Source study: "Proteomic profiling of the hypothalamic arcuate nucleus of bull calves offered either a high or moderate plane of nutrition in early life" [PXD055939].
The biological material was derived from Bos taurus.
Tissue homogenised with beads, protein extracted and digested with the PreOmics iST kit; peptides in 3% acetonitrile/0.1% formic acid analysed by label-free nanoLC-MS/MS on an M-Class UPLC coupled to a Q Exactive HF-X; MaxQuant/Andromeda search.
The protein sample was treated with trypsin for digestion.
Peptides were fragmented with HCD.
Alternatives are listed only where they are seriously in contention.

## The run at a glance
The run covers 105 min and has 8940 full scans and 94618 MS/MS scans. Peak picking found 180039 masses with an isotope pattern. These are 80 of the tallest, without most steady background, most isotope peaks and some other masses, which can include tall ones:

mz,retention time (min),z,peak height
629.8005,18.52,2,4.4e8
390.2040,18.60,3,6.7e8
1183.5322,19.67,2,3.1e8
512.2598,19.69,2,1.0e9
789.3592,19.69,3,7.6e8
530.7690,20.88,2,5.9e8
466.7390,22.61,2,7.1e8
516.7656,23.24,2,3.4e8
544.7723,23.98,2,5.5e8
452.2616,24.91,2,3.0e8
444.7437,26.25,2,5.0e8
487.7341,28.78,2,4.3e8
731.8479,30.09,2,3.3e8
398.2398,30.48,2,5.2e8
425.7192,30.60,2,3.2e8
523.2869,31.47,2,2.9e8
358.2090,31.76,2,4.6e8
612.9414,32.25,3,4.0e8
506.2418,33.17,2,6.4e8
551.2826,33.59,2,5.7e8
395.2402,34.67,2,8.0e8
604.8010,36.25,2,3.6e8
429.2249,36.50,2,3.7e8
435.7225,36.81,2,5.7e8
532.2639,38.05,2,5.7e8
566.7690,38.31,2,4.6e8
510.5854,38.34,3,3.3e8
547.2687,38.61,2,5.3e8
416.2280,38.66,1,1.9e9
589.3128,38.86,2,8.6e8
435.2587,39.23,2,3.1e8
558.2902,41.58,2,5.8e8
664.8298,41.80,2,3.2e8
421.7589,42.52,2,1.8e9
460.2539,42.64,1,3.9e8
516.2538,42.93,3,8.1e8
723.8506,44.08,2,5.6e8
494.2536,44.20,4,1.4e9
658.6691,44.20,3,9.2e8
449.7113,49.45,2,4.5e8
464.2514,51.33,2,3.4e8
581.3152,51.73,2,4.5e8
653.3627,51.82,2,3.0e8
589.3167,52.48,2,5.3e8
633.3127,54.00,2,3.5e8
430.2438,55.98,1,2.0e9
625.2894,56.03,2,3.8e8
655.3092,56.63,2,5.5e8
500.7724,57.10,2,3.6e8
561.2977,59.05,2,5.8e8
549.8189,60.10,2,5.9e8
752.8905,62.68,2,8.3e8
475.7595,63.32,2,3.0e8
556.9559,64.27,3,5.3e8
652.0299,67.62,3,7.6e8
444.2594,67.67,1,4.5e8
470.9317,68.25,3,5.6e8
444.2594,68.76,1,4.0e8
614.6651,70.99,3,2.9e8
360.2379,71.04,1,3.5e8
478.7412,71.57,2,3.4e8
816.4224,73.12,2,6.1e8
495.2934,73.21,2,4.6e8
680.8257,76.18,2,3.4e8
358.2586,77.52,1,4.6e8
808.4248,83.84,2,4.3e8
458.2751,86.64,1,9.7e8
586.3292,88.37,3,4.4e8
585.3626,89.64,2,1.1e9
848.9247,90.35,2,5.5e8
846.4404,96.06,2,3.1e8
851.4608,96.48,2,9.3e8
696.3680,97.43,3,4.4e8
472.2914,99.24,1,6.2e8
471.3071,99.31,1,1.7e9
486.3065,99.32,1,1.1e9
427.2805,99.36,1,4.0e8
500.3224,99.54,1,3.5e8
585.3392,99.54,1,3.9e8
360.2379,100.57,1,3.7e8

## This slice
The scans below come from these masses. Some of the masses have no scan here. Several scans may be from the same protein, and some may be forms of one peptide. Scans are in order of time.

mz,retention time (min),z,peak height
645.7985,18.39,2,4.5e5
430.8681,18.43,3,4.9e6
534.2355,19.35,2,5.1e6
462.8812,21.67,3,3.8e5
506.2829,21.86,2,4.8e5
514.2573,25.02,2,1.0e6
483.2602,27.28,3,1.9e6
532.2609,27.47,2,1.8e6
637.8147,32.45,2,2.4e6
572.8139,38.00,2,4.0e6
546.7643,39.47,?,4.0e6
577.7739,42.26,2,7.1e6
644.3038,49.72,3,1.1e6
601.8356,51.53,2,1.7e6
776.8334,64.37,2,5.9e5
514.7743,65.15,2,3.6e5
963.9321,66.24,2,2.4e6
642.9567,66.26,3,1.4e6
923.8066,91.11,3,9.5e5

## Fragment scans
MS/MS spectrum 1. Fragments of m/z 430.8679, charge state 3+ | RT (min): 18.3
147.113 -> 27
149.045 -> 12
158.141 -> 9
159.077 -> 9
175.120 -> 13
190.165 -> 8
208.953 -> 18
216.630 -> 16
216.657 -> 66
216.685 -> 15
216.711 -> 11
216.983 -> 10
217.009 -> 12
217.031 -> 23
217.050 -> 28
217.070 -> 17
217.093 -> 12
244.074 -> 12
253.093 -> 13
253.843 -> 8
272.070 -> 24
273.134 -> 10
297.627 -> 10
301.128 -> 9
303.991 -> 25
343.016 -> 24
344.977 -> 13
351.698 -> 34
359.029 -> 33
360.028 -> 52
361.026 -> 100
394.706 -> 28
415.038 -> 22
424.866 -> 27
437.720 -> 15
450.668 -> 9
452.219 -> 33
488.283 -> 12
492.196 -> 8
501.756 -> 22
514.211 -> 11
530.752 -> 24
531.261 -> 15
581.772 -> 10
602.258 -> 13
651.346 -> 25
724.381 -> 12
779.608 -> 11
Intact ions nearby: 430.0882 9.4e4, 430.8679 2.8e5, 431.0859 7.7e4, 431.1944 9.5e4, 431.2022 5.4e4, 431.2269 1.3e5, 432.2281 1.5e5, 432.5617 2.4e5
Peptide candidates:
1. QC[+57.0215]VDHYNQVK: 99%
Source protein: NADH dehydrogenase [ubiquinone] 1 alpha subcomplex subunit 10, mitochondrial (NDUFA10, P34942)
Fragment annotation: 147.113 = y1 | 272.070 = b2-NH3 | 394.706 = y6++ | 424.866 = prec-H2O+++ | 450.668 = b7-NH3++ | 452.219 = y7++ | 488.283 = y4 | 501.756 = y8++ | 514.211 = b8-H2O++ | 581.772 = y9++ | 651.346 = y5

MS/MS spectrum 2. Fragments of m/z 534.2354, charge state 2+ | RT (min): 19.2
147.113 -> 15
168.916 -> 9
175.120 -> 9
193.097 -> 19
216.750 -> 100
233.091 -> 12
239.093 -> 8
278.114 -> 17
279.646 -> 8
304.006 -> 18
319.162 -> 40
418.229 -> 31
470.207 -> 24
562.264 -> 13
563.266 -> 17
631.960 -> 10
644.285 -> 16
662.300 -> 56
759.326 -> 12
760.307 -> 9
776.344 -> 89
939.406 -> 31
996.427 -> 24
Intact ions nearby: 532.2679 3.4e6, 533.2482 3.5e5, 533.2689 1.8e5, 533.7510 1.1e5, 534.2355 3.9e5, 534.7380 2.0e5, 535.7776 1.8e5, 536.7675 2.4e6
Peptide candidates:
1. AGYNEDVGDK: 99%
Source protein: NADH dehydrogenase [ubiquinone] 1 alpha subcomplex subunit 10, mitochondrial (NDUFA10, P34942)
Fragment annotation: 147.113 = y1 | 278.114 = YN internal | 319.162 = y3 | 418.229 = y4 | 470.207 = y8++ | 644.285 = y6-H2O | 662.300 = y6 | 776.344 = y7 | 939.406 = y8 | 996.427 = y9

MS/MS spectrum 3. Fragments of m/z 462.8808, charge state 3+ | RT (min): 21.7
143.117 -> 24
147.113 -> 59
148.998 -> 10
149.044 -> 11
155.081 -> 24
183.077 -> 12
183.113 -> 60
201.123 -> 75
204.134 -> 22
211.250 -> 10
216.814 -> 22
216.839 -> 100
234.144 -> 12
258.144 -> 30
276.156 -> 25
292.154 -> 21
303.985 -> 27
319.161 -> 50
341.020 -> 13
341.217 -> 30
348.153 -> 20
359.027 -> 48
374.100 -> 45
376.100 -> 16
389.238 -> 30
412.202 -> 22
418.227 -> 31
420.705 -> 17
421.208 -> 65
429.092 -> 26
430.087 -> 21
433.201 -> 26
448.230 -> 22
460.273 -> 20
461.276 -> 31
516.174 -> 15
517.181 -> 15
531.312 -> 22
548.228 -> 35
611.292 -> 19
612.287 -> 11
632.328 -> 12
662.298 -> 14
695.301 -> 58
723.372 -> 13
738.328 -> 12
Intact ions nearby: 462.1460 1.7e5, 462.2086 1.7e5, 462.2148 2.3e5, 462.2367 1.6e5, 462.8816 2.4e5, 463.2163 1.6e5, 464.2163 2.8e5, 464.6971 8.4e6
Compared with scan 2, the neutral mass is about 319.16 Da heavier. The peaks in common include that scan's y1, y3, y4 and y6.
Peptide candidates:
1. YRAGYNEDVGDK: 99%
Source protein: NADH dehydrogenase [ubiquinone] 1 alpha subcomplex subunit 10, mitochondrial (NDUFA10, P34942)
Fragment annotation: 147.113 = y1 | 319.161 = y3 | 418.227 = y4 | 448.230 = b4 | 611.292 = b5 | 612.287 = y11++ | 662.298 = y6

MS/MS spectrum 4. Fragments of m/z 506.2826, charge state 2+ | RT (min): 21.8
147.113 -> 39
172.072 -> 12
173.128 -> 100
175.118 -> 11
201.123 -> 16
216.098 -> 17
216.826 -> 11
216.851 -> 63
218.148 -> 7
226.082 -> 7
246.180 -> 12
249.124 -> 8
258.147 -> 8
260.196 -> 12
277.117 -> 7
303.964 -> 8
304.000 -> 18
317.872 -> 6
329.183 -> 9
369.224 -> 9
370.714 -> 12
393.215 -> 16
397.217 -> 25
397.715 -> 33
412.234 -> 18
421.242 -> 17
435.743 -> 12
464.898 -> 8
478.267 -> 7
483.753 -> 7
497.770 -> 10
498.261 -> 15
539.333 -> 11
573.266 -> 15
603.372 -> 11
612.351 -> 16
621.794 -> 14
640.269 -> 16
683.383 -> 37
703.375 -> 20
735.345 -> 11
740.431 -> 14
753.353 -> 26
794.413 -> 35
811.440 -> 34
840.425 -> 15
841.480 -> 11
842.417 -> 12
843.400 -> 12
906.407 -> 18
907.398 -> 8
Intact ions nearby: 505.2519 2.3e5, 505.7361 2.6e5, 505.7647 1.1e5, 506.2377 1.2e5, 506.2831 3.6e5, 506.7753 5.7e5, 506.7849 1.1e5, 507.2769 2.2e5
Peptide candidates:
1. SIQASLHQK: 98%
Source protein: Early endosome antigen 1 (EEA1, A0AAA9T7M1)
Fragment annotation: 147.113 = y1 | 173.128 = a2 | 201.123 = b2 | 258.147 = y2-NH3 | 329.183 = b3 | 397.217 = y7-H2O++ | 397.715 = y7-NH3++ | 412.234 = y3 | 497.770 = prec-NH3++ | 612.351 = y5 | 683.383 = y6 | 794.413 = y7-NH3 | 811.440 = y7
Further peaks fit a co-eluting peptide: GNTHTEILK [z=2] - 172.072 = b2 | 260.196 = y2 | 603.372 = y5 | 640.269 = b6 | 740.431 = y6 | 753.353 = b7 | 841.480 = y7

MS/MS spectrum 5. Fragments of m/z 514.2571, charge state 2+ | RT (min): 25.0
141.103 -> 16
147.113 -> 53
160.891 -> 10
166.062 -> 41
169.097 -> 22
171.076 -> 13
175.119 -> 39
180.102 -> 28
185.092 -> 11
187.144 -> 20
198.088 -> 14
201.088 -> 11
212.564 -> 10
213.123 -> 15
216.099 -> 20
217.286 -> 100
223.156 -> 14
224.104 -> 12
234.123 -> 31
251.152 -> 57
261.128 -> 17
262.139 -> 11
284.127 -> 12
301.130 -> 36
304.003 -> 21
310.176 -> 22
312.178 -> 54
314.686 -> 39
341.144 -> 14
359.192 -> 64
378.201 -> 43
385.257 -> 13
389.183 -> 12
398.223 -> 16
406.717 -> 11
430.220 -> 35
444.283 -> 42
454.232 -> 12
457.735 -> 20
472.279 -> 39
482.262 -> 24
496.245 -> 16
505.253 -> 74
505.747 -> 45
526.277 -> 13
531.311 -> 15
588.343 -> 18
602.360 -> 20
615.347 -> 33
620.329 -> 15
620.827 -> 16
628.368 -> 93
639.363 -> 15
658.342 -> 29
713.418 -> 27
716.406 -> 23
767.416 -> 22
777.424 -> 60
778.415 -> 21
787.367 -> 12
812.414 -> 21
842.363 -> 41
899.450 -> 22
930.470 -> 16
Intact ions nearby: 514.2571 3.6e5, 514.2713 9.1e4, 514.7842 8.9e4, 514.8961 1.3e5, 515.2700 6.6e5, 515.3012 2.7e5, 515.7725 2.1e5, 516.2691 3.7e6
Peptide candidates:
1. QSGPGELPDK: 99%
Source protein: Protocadherin alpha subfamily C, 2 (PCDHA13, F1MKC3)
Fragment annotation: 147.113 = y1 | 198.088 = b2-H2O | 216.099 = b2 | 262.139 = y2 | 284.127 = PGE internal | 341.144 = GPGE internal | 359.192 = y3 | 378.201 = y7++ | 406.717 = y8++ | 472.279 = y4 | 505.253 = prec-H2O++ | 505.747 = prec-NH3++ | 658.342 = y6 | 812.414 = y8 | 899.450 = y9

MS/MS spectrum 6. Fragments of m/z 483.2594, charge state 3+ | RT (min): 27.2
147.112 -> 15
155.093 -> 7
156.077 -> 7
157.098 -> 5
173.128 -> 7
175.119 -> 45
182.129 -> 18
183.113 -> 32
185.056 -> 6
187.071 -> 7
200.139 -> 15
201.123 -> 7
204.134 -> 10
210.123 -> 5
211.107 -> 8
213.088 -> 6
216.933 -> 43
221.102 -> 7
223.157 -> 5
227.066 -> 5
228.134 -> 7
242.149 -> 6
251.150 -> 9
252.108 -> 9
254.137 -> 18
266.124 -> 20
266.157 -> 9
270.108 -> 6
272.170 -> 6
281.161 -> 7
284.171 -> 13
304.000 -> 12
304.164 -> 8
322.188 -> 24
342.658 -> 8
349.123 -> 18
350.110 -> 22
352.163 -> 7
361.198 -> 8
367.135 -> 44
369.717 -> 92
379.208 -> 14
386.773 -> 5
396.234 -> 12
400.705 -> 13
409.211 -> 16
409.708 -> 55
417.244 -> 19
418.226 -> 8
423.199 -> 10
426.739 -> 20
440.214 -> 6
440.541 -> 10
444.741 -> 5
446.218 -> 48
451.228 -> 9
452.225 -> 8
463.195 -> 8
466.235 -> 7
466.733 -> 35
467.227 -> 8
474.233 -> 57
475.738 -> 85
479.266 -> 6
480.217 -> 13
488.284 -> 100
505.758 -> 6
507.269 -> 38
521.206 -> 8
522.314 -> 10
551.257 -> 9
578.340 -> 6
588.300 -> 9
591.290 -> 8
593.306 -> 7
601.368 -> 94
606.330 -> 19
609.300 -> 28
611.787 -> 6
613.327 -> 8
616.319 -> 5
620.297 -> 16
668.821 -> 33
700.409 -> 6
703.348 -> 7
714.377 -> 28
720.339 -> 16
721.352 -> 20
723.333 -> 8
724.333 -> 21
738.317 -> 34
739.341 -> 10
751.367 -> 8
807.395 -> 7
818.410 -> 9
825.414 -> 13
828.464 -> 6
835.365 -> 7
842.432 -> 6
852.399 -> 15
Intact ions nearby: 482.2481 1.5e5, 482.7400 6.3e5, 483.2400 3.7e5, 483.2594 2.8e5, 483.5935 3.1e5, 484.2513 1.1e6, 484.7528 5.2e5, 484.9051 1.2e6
Peptide candidates:
1. HQLQVQTESLHK: 99%
Source protein: Early endosome antigen 1 (EEA1, A0AAA9T7M1)
Fragment annotation: 147.112 = y1 | 254.137 = b4++ | 266.124 = b2 | 284.171 = y2 | 361.198 = b3-H2O | 379.208 = b3 | 409.211 = b7-H2O++ | 409.708 = b7-NH3++ | 418.226 = b7++ | 474.233 = b8-NH3++ | 507.269 = b4 | 578.340 = a5 | 606.330 = b5 | 613.327 = y5 | 714.377 = y6 | 818.410 = b7-NH3 | 825.414 = y7-NH3 | 842.432 = y7
Further peaks fit a co-eluting peptide: DNHLAIER [z=2] - 175.119 = y1 | 367.135 = b3 | 417.244 = y3 | 480.217 = b4 | 488.284 = y4 | 551.257 = b5 | 601.368 = y5

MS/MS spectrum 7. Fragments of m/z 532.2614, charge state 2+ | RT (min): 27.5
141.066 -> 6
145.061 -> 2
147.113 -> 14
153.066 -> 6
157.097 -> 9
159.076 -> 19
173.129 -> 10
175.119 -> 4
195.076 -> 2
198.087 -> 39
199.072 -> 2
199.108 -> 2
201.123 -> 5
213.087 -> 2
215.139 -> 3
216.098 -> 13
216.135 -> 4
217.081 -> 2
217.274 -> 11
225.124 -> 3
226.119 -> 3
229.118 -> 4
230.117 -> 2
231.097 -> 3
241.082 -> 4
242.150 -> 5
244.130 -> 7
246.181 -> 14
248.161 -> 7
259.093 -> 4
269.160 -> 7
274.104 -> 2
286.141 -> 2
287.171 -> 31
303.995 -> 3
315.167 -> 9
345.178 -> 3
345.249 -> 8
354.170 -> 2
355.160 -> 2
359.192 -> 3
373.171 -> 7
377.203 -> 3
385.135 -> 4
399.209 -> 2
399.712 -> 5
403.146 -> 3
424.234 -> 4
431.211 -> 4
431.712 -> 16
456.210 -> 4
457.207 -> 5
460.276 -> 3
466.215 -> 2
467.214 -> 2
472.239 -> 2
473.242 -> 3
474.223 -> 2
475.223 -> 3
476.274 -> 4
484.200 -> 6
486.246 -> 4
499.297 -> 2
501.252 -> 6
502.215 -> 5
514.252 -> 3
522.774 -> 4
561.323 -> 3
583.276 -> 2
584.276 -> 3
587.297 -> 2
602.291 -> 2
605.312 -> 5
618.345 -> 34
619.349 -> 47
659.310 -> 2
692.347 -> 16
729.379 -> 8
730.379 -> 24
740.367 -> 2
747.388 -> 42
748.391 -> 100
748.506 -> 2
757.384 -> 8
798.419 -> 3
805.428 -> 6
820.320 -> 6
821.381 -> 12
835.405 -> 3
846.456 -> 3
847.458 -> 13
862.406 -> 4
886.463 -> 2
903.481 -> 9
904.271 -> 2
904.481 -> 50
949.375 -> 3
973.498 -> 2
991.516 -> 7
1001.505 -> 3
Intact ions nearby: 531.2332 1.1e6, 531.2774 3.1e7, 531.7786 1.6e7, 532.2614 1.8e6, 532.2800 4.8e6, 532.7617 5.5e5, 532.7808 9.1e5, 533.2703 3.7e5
Peptide candidates:
1. EELSEVETK: 90%
Source protein: Early endosome antigen 1 (EEA1, A0AAA9T7M1)
Fragment annotation: 147.113 = y1 | 231.097 = a2 | 241.082 = b2-H2O | 248.161 = y2 | 259.093 = b2 | 354.170 = b3-H2O | 359.192 = y3-H2O | 377.203 = y3 | 476.274 = y4 | 587.297 = y5-H2O | 605.312 = y5 | 692.347 = y6 | 805.428 = y7
Further peaks fit a co-eluting peptide: ASGVEGTDVVK [z=2] - 159.076 = b2 | 216.098 = b3 | 246.181 = y2 | 315.167 = b4 | 345.249 = y3 | 460.276 = y4 | 561.323 = y5 | 618.345 = y6 | 747.388 = y7 | 846.456 = y8 | 903.481 = y9

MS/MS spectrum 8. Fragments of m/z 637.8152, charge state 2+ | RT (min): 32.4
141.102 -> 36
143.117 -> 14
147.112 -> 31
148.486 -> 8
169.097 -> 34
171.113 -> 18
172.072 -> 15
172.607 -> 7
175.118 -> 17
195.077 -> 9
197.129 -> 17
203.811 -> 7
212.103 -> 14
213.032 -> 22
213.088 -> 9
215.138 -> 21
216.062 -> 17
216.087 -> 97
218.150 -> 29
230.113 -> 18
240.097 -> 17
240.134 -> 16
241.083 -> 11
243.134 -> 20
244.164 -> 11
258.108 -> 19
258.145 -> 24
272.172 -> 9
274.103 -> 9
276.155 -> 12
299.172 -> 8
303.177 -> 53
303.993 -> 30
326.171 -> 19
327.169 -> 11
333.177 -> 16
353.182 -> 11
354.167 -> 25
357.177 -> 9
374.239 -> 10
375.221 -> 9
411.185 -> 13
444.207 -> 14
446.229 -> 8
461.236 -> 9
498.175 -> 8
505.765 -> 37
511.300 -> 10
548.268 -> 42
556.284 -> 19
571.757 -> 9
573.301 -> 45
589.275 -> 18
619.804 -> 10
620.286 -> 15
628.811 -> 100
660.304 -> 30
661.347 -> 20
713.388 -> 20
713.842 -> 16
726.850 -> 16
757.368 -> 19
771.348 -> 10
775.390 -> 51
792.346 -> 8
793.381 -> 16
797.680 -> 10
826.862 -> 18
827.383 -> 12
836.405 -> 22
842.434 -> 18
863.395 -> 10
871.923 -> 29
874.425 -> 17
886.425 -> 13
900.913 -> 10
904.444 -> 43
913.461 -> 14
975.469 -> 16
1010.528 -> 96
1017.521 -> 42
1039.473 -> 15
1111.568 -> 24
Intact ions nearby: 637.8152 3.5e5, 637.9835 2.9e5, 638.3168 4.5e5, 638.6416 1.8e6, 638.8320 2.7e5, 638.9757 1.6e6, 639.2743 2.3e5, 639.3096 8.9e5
Peptide candidates:
1. QEIENLSQDAK: 99%
Source protein: Early endosome antigen 1 (EEA1, A0AAA9T7M1)
Fragment annotation: 147.112 = y1 | 218.150 = y2 | 230.113 = a2 | 240.097 = b2-H2O | 241.083 = b2-NH3 | 258.108 = b2 | 333.177 = y3 | 353.182 = b3-H2O | 354.167 = b3-NH3 | 357.177 = IEN internal | 444.207 = y4-NH3 | 461.236 = y4 | 548.268 = y5 | 628.811 = prec-H2O++ | 661.347 = y6 | 775.390 = y7 | 886.425 = y8-H2O | 904.444 = y8 | 1017.521 = y9 | 1039.473 = b9-H2O

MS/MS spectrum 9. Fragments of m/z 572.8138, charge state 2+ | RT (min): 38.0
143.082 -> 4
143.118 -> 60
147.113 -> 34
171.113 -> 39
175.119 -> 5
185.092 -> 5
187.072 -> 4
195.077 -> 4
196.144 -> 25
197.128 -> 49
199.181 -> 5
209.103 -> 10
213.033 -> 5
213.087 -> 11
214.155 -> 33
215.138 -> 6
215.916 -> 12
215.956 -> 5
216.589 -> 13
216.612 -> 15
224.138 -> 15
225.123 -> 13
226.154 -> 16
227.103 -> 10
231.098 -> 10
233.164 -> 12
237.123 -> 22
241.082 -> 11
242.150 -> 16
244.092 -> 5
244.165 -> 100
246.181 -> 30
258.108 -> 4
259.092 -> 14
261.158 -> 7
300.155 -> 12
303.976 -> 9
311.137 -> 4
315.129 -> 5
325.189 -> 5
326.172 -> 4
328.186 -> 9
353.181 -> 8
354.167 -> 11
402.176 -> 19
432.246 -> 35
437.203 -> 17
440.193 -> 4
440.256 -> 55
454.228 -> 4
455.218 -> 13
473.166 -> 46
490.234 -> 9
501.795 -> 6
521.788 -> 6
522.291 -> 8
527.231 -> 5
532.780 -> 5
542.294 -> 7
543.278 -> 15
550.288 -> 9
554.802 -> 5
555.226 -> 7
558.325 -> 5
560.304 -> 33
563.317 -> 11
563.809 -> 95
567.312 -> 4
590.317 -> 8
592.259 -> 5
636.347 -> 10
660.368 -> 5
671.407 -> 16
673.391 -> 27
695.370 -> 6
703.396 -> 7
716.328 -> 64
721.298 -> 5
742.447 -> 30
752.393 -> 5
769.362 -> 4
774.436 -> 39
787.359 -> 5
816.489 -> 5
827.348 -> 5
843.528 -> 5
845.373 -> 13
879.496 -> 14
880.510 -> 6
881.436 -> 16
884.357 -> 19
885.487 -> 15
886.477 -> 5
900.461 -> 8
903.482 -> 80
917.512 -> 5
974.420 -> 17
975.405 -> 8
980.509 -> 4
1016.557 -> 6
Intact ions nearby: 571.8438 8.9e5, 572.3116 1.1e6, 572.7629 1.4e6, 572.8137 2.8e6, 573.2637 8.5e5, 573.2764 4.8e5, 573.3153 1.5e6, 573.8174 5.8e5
Peptide candidates:
1. QIETLQGEVK: 99%
Source protein: Early endosome antigen 1 (EEA1, A0AAA9T7M1)
Fragment annotation: 147.113 = y1 | 214.155 = a2 | 224.138 = b2-H2O | 225.123 = b2-NH3 | 242.150 = b2 | 246.181 = y2 | 315.129 = QGE internal | 353.181 = b3-H2O | 354.167 = b3-NH3 | 432.246 = y4 | 454.228 = b4-H2O | 455.218 = b4-NH3 | 542.294 = y5-H2O | 543.278 = y5-NH3 | 560.304 = y5 | 563.809 = prec-H2O++ | 567.312 = b5-H2O | 673.391 = y6 | 695.370 = b6-H2O | 752.393 = b7-H2O | 774.436 = y7 | 881.436 = b8-H2O | 903.482 = y8 | 980.509 = b9-H2O | 1016.557 = y9
Further peaks fit a co-eluting peptide: GLEEPEMDPK [z=2] - 171.113 = b2 | 244.165 = y2 | 300.155 = b3 | 490.234 = y4 | 716.328 = y6 | 845.373 = y7 | 974.420 = y8

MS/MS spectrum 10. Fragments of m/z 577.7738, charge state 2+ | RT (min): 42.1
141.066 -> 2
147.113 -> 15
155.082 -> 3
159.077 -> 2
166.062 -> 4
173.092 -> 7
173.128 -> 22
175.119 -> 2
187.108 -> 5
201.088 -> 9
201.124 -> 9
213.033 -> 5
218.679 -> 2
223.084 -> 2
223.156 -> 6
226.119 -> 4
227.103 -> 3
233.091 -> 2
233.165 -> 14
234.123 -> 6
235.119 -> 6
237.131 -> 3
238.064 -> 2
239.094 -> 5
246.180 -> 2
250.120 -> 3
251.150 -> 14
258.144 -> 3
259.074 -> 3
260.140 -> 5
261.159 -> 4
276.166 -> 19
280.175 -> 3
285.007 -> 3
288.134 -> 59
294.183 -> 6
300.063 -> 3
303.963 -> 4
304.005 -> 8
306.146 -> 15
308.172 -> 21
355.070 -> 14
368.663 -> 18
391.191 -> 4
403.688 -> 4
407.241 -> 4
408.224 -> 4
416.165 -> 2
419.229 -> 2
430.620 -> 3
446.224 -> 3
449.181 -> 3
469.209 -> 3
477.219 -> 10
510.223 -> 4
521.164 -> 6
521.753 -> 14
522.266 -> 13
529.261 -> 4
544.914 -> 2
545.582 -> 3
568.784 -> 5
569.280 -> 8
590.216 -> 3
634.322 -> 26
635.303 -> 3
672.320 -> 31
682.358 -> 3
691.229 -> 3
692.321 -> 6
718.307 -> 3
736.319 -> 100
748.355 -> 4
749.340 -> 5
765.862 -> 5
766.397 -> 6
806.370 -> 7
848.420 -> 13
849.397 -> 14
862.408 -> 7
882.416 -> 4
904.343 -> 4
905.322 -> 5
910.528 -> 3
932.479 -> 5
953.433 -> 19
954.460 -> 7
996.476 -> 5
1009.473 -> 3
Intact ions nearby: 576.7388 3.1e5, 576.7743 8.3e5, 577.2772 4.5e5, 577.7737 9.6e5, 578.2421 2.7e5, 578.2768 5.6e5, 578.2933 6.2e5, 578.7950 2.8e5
Peptide candidates:
1. GTFLPEM[+15.9949]SEK: 99%
Source protein: NADH dehydrogenase [ubiquinone] 1 alpha subcomplex subunit 10, mitochondrial (NDUFA10, P34942)
Fragment annotation: 141.066 = b2-H2O | 147.113 = y1 | 159.077 = b2 | 258.144 = y2-H2O | 288.134 = b3-H2O | 306.146 = b3 | 368.663 = y6++ | 419.229 = b4 | 446.224 = y4-CH4SO | 510.223 = y4 | 590.216 = PEM[+15.9949]SE internal | 672.320 = y6-CH4SO | 718.307 = y6-H2O | 736.319 = y6 | 849.397 = y7 | 932.479 = y8-CH4SO | 996.476 = y8

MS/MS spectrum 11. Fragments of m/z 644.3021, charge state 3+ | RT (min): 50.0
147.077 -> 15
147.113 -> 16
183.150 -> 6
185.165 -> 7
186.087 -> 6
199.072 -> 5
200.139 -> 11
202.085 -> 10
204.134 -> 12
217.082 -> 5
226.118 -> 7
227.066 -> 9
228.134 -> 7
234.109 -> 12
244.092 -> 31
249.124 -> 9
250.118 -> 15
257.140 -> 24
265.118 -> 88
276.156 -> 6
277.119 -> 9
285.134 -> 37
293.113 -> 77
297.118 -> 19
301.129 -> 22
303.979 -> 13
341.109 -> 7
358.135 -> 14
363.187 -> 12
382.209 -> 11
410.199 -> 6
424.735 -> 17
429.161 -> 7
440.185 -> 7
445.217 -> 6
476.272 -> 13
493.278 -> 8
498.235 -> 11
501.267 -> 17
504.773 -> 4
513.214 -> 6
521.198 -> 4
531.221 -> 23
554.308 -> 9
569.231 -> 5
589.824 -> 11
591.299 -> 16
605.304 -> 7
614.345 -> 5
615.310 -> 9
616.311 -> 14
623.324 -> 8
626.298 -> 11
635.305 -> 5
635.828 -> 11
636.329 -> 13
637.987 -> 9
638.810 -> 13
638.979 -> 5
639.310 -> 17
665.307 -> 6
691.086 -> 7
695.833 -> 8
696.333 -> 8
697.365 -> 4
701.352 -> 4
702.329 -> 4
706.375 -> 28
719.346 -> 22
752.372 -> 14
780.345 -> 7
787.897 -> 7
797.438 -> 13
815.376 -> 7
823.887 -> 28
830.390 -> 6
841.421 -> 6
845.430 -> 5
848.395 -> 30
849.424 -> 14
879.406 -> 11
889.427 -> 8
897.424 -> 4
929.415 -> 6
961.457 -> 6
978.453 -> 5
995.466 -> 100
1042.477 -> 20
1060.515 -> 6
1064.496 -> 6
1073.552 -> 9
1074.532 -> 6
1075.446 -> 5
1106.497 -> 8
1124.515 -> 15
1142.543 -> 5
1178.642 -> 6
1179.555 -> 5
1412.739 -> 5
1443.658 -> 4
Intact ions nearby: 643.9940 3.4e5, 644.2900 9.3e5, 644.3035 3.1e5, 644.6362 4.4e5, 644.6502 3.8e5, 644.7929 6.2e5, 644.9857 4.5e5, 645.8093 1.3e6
Peptide candidates:
1. HFPEAGIHYVDSTTGDGK: 99%
Source protein: NADH dehydrogenase [ubiquinone] 1 alpha subcomplex subunit 10, mitochondrial (NDUFA10, P34942)
Fragment annotation: 147.113 = y1 | 204.134 = y2 | 257.140 = a2 | 285.134 = b2 | 445.217 = b8++ | 665.307 = y7 | 702.329 = y14-NH3++ | 752.372 = b7 | 780.345 = y8 | 815.376 = y16-NH3++ | 823.887 = y16++ | 879.406 = y9 | 889.427 = b8 | 897.424 = y17++ | 1042.477 = y10

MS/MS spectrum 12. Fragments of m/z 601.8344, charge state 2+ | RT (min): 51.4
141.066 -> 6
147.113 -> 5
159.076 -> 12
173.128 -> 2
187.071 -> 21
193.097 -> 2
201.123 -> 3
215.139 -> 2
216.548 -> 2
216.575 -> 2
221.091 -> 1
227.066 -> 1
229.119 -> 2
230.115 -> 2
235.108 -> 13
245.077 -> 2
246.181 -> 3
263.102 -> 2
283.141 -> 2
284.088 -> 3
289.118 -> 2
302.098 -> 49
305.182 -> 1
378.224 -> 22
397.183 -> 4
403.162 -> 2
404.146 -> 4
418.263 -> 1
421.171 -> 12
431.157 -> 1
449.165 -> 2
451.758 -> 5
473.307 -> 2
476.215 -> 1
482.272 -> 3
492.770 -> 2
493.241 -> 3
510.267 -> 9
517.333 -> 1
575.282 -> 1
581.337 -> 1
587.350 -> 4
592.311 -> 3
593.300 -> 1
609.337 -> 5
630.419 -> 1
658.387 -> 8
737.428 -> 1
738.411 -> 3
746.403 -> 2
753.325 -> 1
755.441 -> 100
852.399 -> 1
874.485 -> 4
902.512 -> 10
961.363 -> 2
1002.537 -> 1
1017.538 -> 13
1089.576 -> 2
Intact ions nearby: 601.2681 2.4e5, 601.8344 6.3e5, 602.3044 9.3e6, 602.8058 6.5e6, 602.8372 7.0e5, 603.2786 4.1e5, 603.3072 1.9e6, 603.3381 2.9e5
Peptide candidates:
1. LSQDEIVLGTK: 90%
Source protein: Kinesin light chain (KLC2, Q08DH4)
Fragment annotation: 147.113 = y1 | 173.128 = a2 | 201.123 = b2 | 305.182 = y3 | 418.263 = y4 | 492.770 = y9-H2O++ | 517.333 = y5 | 630.419 = y6 | 874.485 = y8 | 1002.537 = y9 | 1089.576 = y10
Further peaks fit a co-eluting peptide: GEDFPANNIVK [z=2] - 187.071 = b2 | 246.181 = y2 | 302.098 = b3 | 449.165 = b4 | 473.307 = y4 | 587.350 = y5 | 658.387 = y6 | 755.441 = y7 | 902.512 = y8 | 1017.538 = y9

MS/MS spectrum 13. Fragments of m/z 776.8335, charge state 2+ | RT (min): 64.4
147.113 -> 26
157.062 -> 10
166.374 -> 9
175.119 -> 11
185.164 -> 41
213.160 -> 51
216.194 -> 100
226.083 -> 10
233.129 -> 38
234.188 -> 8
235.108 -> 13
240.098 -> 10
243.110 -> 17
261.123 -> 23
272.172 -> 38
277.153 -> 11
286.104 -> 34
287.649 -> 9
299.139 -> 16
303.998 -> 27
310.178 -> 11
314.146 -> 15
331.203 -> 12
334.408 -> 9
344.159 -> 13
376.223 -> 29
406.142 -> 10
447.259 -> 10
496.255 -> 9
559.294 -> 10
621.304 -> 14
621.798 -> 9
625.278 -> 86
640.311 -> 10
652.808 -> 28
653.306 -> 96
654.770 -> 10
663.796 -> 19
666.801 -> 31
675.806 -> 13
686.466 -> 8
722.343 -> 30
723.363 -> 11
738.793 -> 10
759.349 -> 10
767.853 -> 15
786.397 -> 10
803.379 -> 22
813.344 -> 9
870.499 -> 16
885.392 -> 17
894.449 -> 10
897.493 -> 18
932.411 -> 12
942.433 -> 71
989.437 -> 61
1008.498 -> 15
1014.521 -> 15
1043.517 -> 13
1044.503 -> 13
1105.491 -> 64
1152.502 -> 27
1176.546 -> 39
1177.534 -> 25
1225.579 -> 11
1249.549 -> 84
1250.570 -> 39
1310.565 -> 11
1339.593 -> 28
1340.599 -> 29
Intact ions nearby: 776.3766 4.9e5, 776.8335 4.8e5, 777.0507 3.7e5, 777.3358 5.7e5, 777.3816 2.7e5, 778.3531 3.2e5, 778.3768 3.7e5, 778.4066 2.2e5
Peptide candidates:
1. DSTPYGEYGSWYK: 99%
Source protein: Kinesin light chain (KLC2, Q08DH4)
Fragment annotation: 147.113 = y1 | 286.104 = b3-H2O | 310.178 = y2 | 496.255 = y3 | 625.278 = y10++ | 640.311 = y5 | 666.801 = y11-H2O++ | 675.806 = y11++ | 803.379 = y6 | 932.411 = y7 | 989.437 = y8 | 1152.502 = y9 | 1249.549 = y10
Further peaks fit a co-eluting peptide: VLYAYGYYTGEPR [z=2] - 175.119 = y1 | 213.160 = b2 | 272.172 = y2 | 376.223 = b3 | 447.259 = b4 | 722.343 = y6 | 942.433 = y8 | 1105.491 = y9 | 1339.593 = y11

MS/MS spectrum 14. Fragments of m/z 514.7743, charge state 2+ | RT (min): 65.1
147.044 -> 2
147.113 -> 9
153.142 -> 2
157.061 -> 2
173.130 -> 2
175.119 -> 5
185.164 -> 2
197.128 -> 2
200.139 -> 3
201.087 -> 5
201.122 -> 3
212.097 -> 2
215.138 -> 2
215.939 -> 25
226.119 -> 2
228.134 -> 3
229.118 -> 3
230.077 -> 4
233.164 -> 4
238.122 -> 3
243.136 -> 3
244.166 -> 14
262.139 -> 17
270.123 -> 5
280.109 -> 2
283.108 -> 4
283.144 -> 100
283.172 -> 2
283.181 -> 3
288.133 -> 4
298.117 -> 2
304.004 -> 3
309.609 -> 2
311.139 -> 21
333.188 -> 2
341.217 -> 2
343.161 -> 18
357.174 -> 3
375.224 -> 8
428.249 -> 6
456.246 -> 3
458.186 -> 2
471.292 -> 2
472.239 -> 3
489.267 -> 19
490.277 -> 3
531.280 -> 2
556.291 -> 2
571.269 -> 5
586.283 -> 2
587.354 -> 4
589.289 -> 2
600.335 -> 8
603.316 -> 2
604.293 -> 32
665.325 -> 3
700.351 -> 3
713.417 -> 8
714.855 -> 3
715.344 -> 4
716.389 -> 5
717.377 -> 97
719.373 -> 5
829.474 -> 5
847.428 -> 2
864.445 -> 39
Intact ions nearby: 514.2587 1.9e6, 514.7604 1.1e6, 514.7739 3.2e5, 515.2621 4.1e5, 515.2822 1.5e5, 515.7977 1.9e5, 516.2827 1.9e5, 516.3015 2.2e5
Peptide candidates:
1. EWLENIPK: 80%
Source protein: SLIT and NTRK like family member 1 (SLITRK1, F1MJJ9), if the peptide is right
Fragment annotation: 147.113 = y1 | 244.166 = y2 | 288.133 = a2 | 298.117 = b2-H2O | 471.292 = y4 | 600.335 = y5 | 713.417 = y6
Further peaks fit a co-eluting peptide: YFLDNLDK [z=2] - 262.139 = y2 | 311.139 = b2 | 375.224 = y3 | 489.267 = y4 | 604.293 = y5 | 717.377 = y6 | 864.445 = y7

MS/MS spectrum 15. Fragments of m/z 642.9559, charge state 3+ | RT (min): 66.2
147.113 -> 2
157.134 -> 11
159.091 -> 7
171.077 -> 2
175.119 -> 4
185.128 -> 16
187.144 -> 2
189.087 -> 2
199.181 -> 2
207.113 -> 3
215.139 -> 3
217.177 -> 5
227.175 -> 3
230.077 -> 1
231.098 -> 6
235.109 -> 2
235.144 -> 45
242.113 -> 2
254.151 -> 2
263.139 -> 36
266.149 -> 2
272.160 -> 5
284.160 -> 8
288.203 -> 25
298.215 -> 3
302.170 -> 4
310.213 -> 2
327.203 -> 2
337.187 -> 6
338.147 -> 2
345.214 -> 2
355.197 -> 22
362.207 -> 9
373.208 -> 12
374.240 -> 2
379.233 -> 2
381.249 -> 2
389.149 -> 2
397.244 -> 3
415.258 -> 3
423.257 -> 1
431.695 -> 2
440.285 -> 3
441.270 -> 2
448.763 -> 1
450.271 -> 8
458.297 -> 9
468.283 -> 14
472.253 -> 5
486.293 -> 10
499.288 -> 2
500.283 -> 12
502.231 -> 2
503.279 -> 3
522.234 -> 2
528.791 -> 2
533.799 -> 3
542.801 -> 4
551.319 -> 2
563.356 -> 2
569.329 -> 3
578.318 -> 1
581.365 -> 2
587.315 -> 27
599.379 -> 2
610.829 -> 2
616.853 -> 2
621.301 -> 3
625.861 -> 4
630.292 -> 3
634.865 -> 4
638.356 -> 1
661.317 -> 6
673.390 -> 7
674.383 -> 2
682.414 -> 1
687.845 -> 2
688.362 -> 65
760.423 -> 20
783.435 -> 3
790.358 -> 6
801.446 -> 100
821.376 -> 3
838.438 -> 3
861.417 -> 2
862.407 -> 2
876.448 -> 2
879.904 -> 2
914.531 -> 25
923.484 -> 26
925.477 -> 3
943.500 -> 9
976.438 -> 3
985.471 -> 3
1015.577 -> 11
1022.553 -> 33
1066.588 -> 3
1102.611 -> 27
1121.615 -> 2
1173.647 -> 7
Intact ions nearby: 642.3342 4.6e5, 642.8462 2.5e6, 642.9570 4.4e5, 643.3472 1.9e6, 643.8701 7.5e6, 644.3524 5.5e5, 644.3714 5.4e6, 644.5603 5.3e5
Peptide candidates:
1. C[+57.0215]EVLQYSAWEAQDAEK: 90%
Source protein: NADH dehydrogenase [ubiquinone] 1 alpha subcomplex subunit 10, mitochondrial (NDUFA10, P34942)
Fragment annotation: 147.113 = y1 | 159.091 = imm. W | 389.149 = b3 | 502.231 = b4 | 630.292 = b5 | 661.317 = y6 | 790.358 = y7 | 976.438 = y8
Further peaks fit a co-eluting peptide: IASTILTSPDLR [z=2] - 175.119 = y1 | 185.128 = b2 | 272.160 = b3 | 288.203 = y2 | 373.208 = b4 | 486.293 = b5 | 500.283 = y4 | 587.315 = y5 | 599.379 = b6 | 688.362 = y6 | 801.446 = y7 | 914.531 = y8 | 1015.577 = y9 | 1102.611 = y10 | 1173.647 = y11

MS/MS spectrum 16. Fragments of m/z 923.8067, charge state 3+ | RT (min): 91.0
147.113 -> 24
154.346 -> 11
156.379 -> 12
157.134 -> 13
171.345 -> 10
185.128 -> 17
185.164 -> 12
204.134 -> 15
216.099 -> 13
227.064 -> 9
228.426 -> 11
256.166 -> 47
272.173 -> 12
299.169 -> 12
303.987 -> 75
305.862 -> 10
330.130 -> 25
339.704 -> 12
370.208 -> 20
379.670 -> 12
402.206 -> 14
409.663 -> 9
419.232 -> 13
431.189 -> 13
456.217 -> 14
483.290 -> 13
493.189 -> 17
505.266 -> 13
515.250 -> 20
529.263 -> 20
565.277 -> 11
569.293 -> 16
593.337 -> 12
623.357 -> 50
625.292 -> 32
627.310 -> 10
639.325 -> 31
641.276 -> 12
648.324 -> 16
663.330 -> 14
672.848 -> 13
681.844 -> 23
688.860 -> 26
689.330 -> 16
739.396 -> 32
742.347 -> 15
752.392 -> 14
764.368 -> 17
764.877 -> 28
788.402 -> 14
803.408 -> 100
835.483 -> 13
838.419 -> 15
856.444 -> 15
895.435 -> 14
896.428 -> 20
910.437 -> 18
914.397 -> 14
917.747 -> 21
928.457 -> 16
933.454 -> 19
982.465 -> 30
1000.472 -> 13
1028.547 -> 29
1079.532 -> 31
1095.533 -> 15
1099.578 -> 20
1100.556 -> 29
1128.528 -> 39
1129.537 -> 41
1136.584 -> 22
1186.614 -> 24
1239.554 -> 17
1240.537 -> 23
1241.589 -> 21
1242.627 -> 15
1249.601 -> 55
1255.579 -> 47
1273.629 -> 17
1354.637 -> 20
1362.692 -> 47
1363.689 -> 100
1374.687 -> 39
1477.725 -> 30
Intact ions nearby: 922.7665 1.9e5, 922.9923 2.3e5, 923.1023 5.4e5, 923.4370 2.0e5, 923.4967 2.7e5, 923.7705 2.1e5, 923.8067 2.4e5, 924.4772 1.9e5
Peptide candidates: not identified

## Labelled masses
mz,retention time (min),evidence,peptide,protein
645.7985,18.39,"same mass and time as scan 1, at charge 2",QC[+57.0215]VDHYNQVK,NDUFA10
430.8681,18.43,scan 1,QC[+57.0215]VDHYNQVK,NDUFA10
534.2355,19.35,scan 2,AGYNEDVGDK,NDUFA10
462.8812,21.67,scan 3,YRAGYNEDVGDK,NDUFA10
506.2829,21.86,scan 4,SIQASLHQK,EEA1
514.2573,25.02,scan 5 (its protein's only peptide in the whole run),QSGPGELPDK,PCDHA13 (rests on one peptide)
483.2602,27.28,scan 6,HQLQVQTESLHK,EEA1
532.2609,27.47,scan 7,EELSEVETK,EEA1
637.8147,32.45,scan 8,QEIENLSQDAK,EEA1
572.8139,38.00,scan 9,QIETLQGEVK,EEA1
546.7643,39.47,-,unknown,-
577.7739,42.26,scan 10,GTFLPEM[+15.9949]SEK,NDUFA10
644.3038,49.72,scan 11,HFPEAGIHYVDSTTGDGK,NDUFA10
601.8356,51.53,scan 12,LSQDEIVLGTK,KLC2
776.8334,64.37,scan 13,DSTPYGEYGSWYK,KLC2
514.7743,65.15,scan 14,EWLENIPK (uncertain),"SLITRK1, if the peptide is right"
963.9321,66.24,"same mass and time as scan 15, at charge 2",C[+57.0215]EVLQYSAWEAQDAEK,NDUFA10
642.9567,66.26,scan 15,C[+57.0215]EVLQYSAWEAQDAEK,NDUFA10
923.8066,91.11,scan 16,unknown,-

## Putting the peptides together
- Scans 1, 2, 3, 10, 11 and 15: 6 peptides of NADH dehydrogenase [ubiquinone] 1 alpha subcomplex subunit 10, mitochondrial (NDUFA10, P34942). These scans cover residues 73-90, 170-179, 231-256 and 327-338 of its 343 residues.
- Scans 4, 6, 7, 8 and 9: 5 peptides of Early endosome antigen 1 (EEA1, A0AAA9T7M1). These scans cover residues 389-397, 434-442, 869-879, 954-965 and 1029-1038 of its 1466 residues.
- Scans 12 and 13: 2 peptides of Kinesin light chain (KLC2, Q08DH4). These scans cover residues 12-22 and 427-439 of its 622 residues.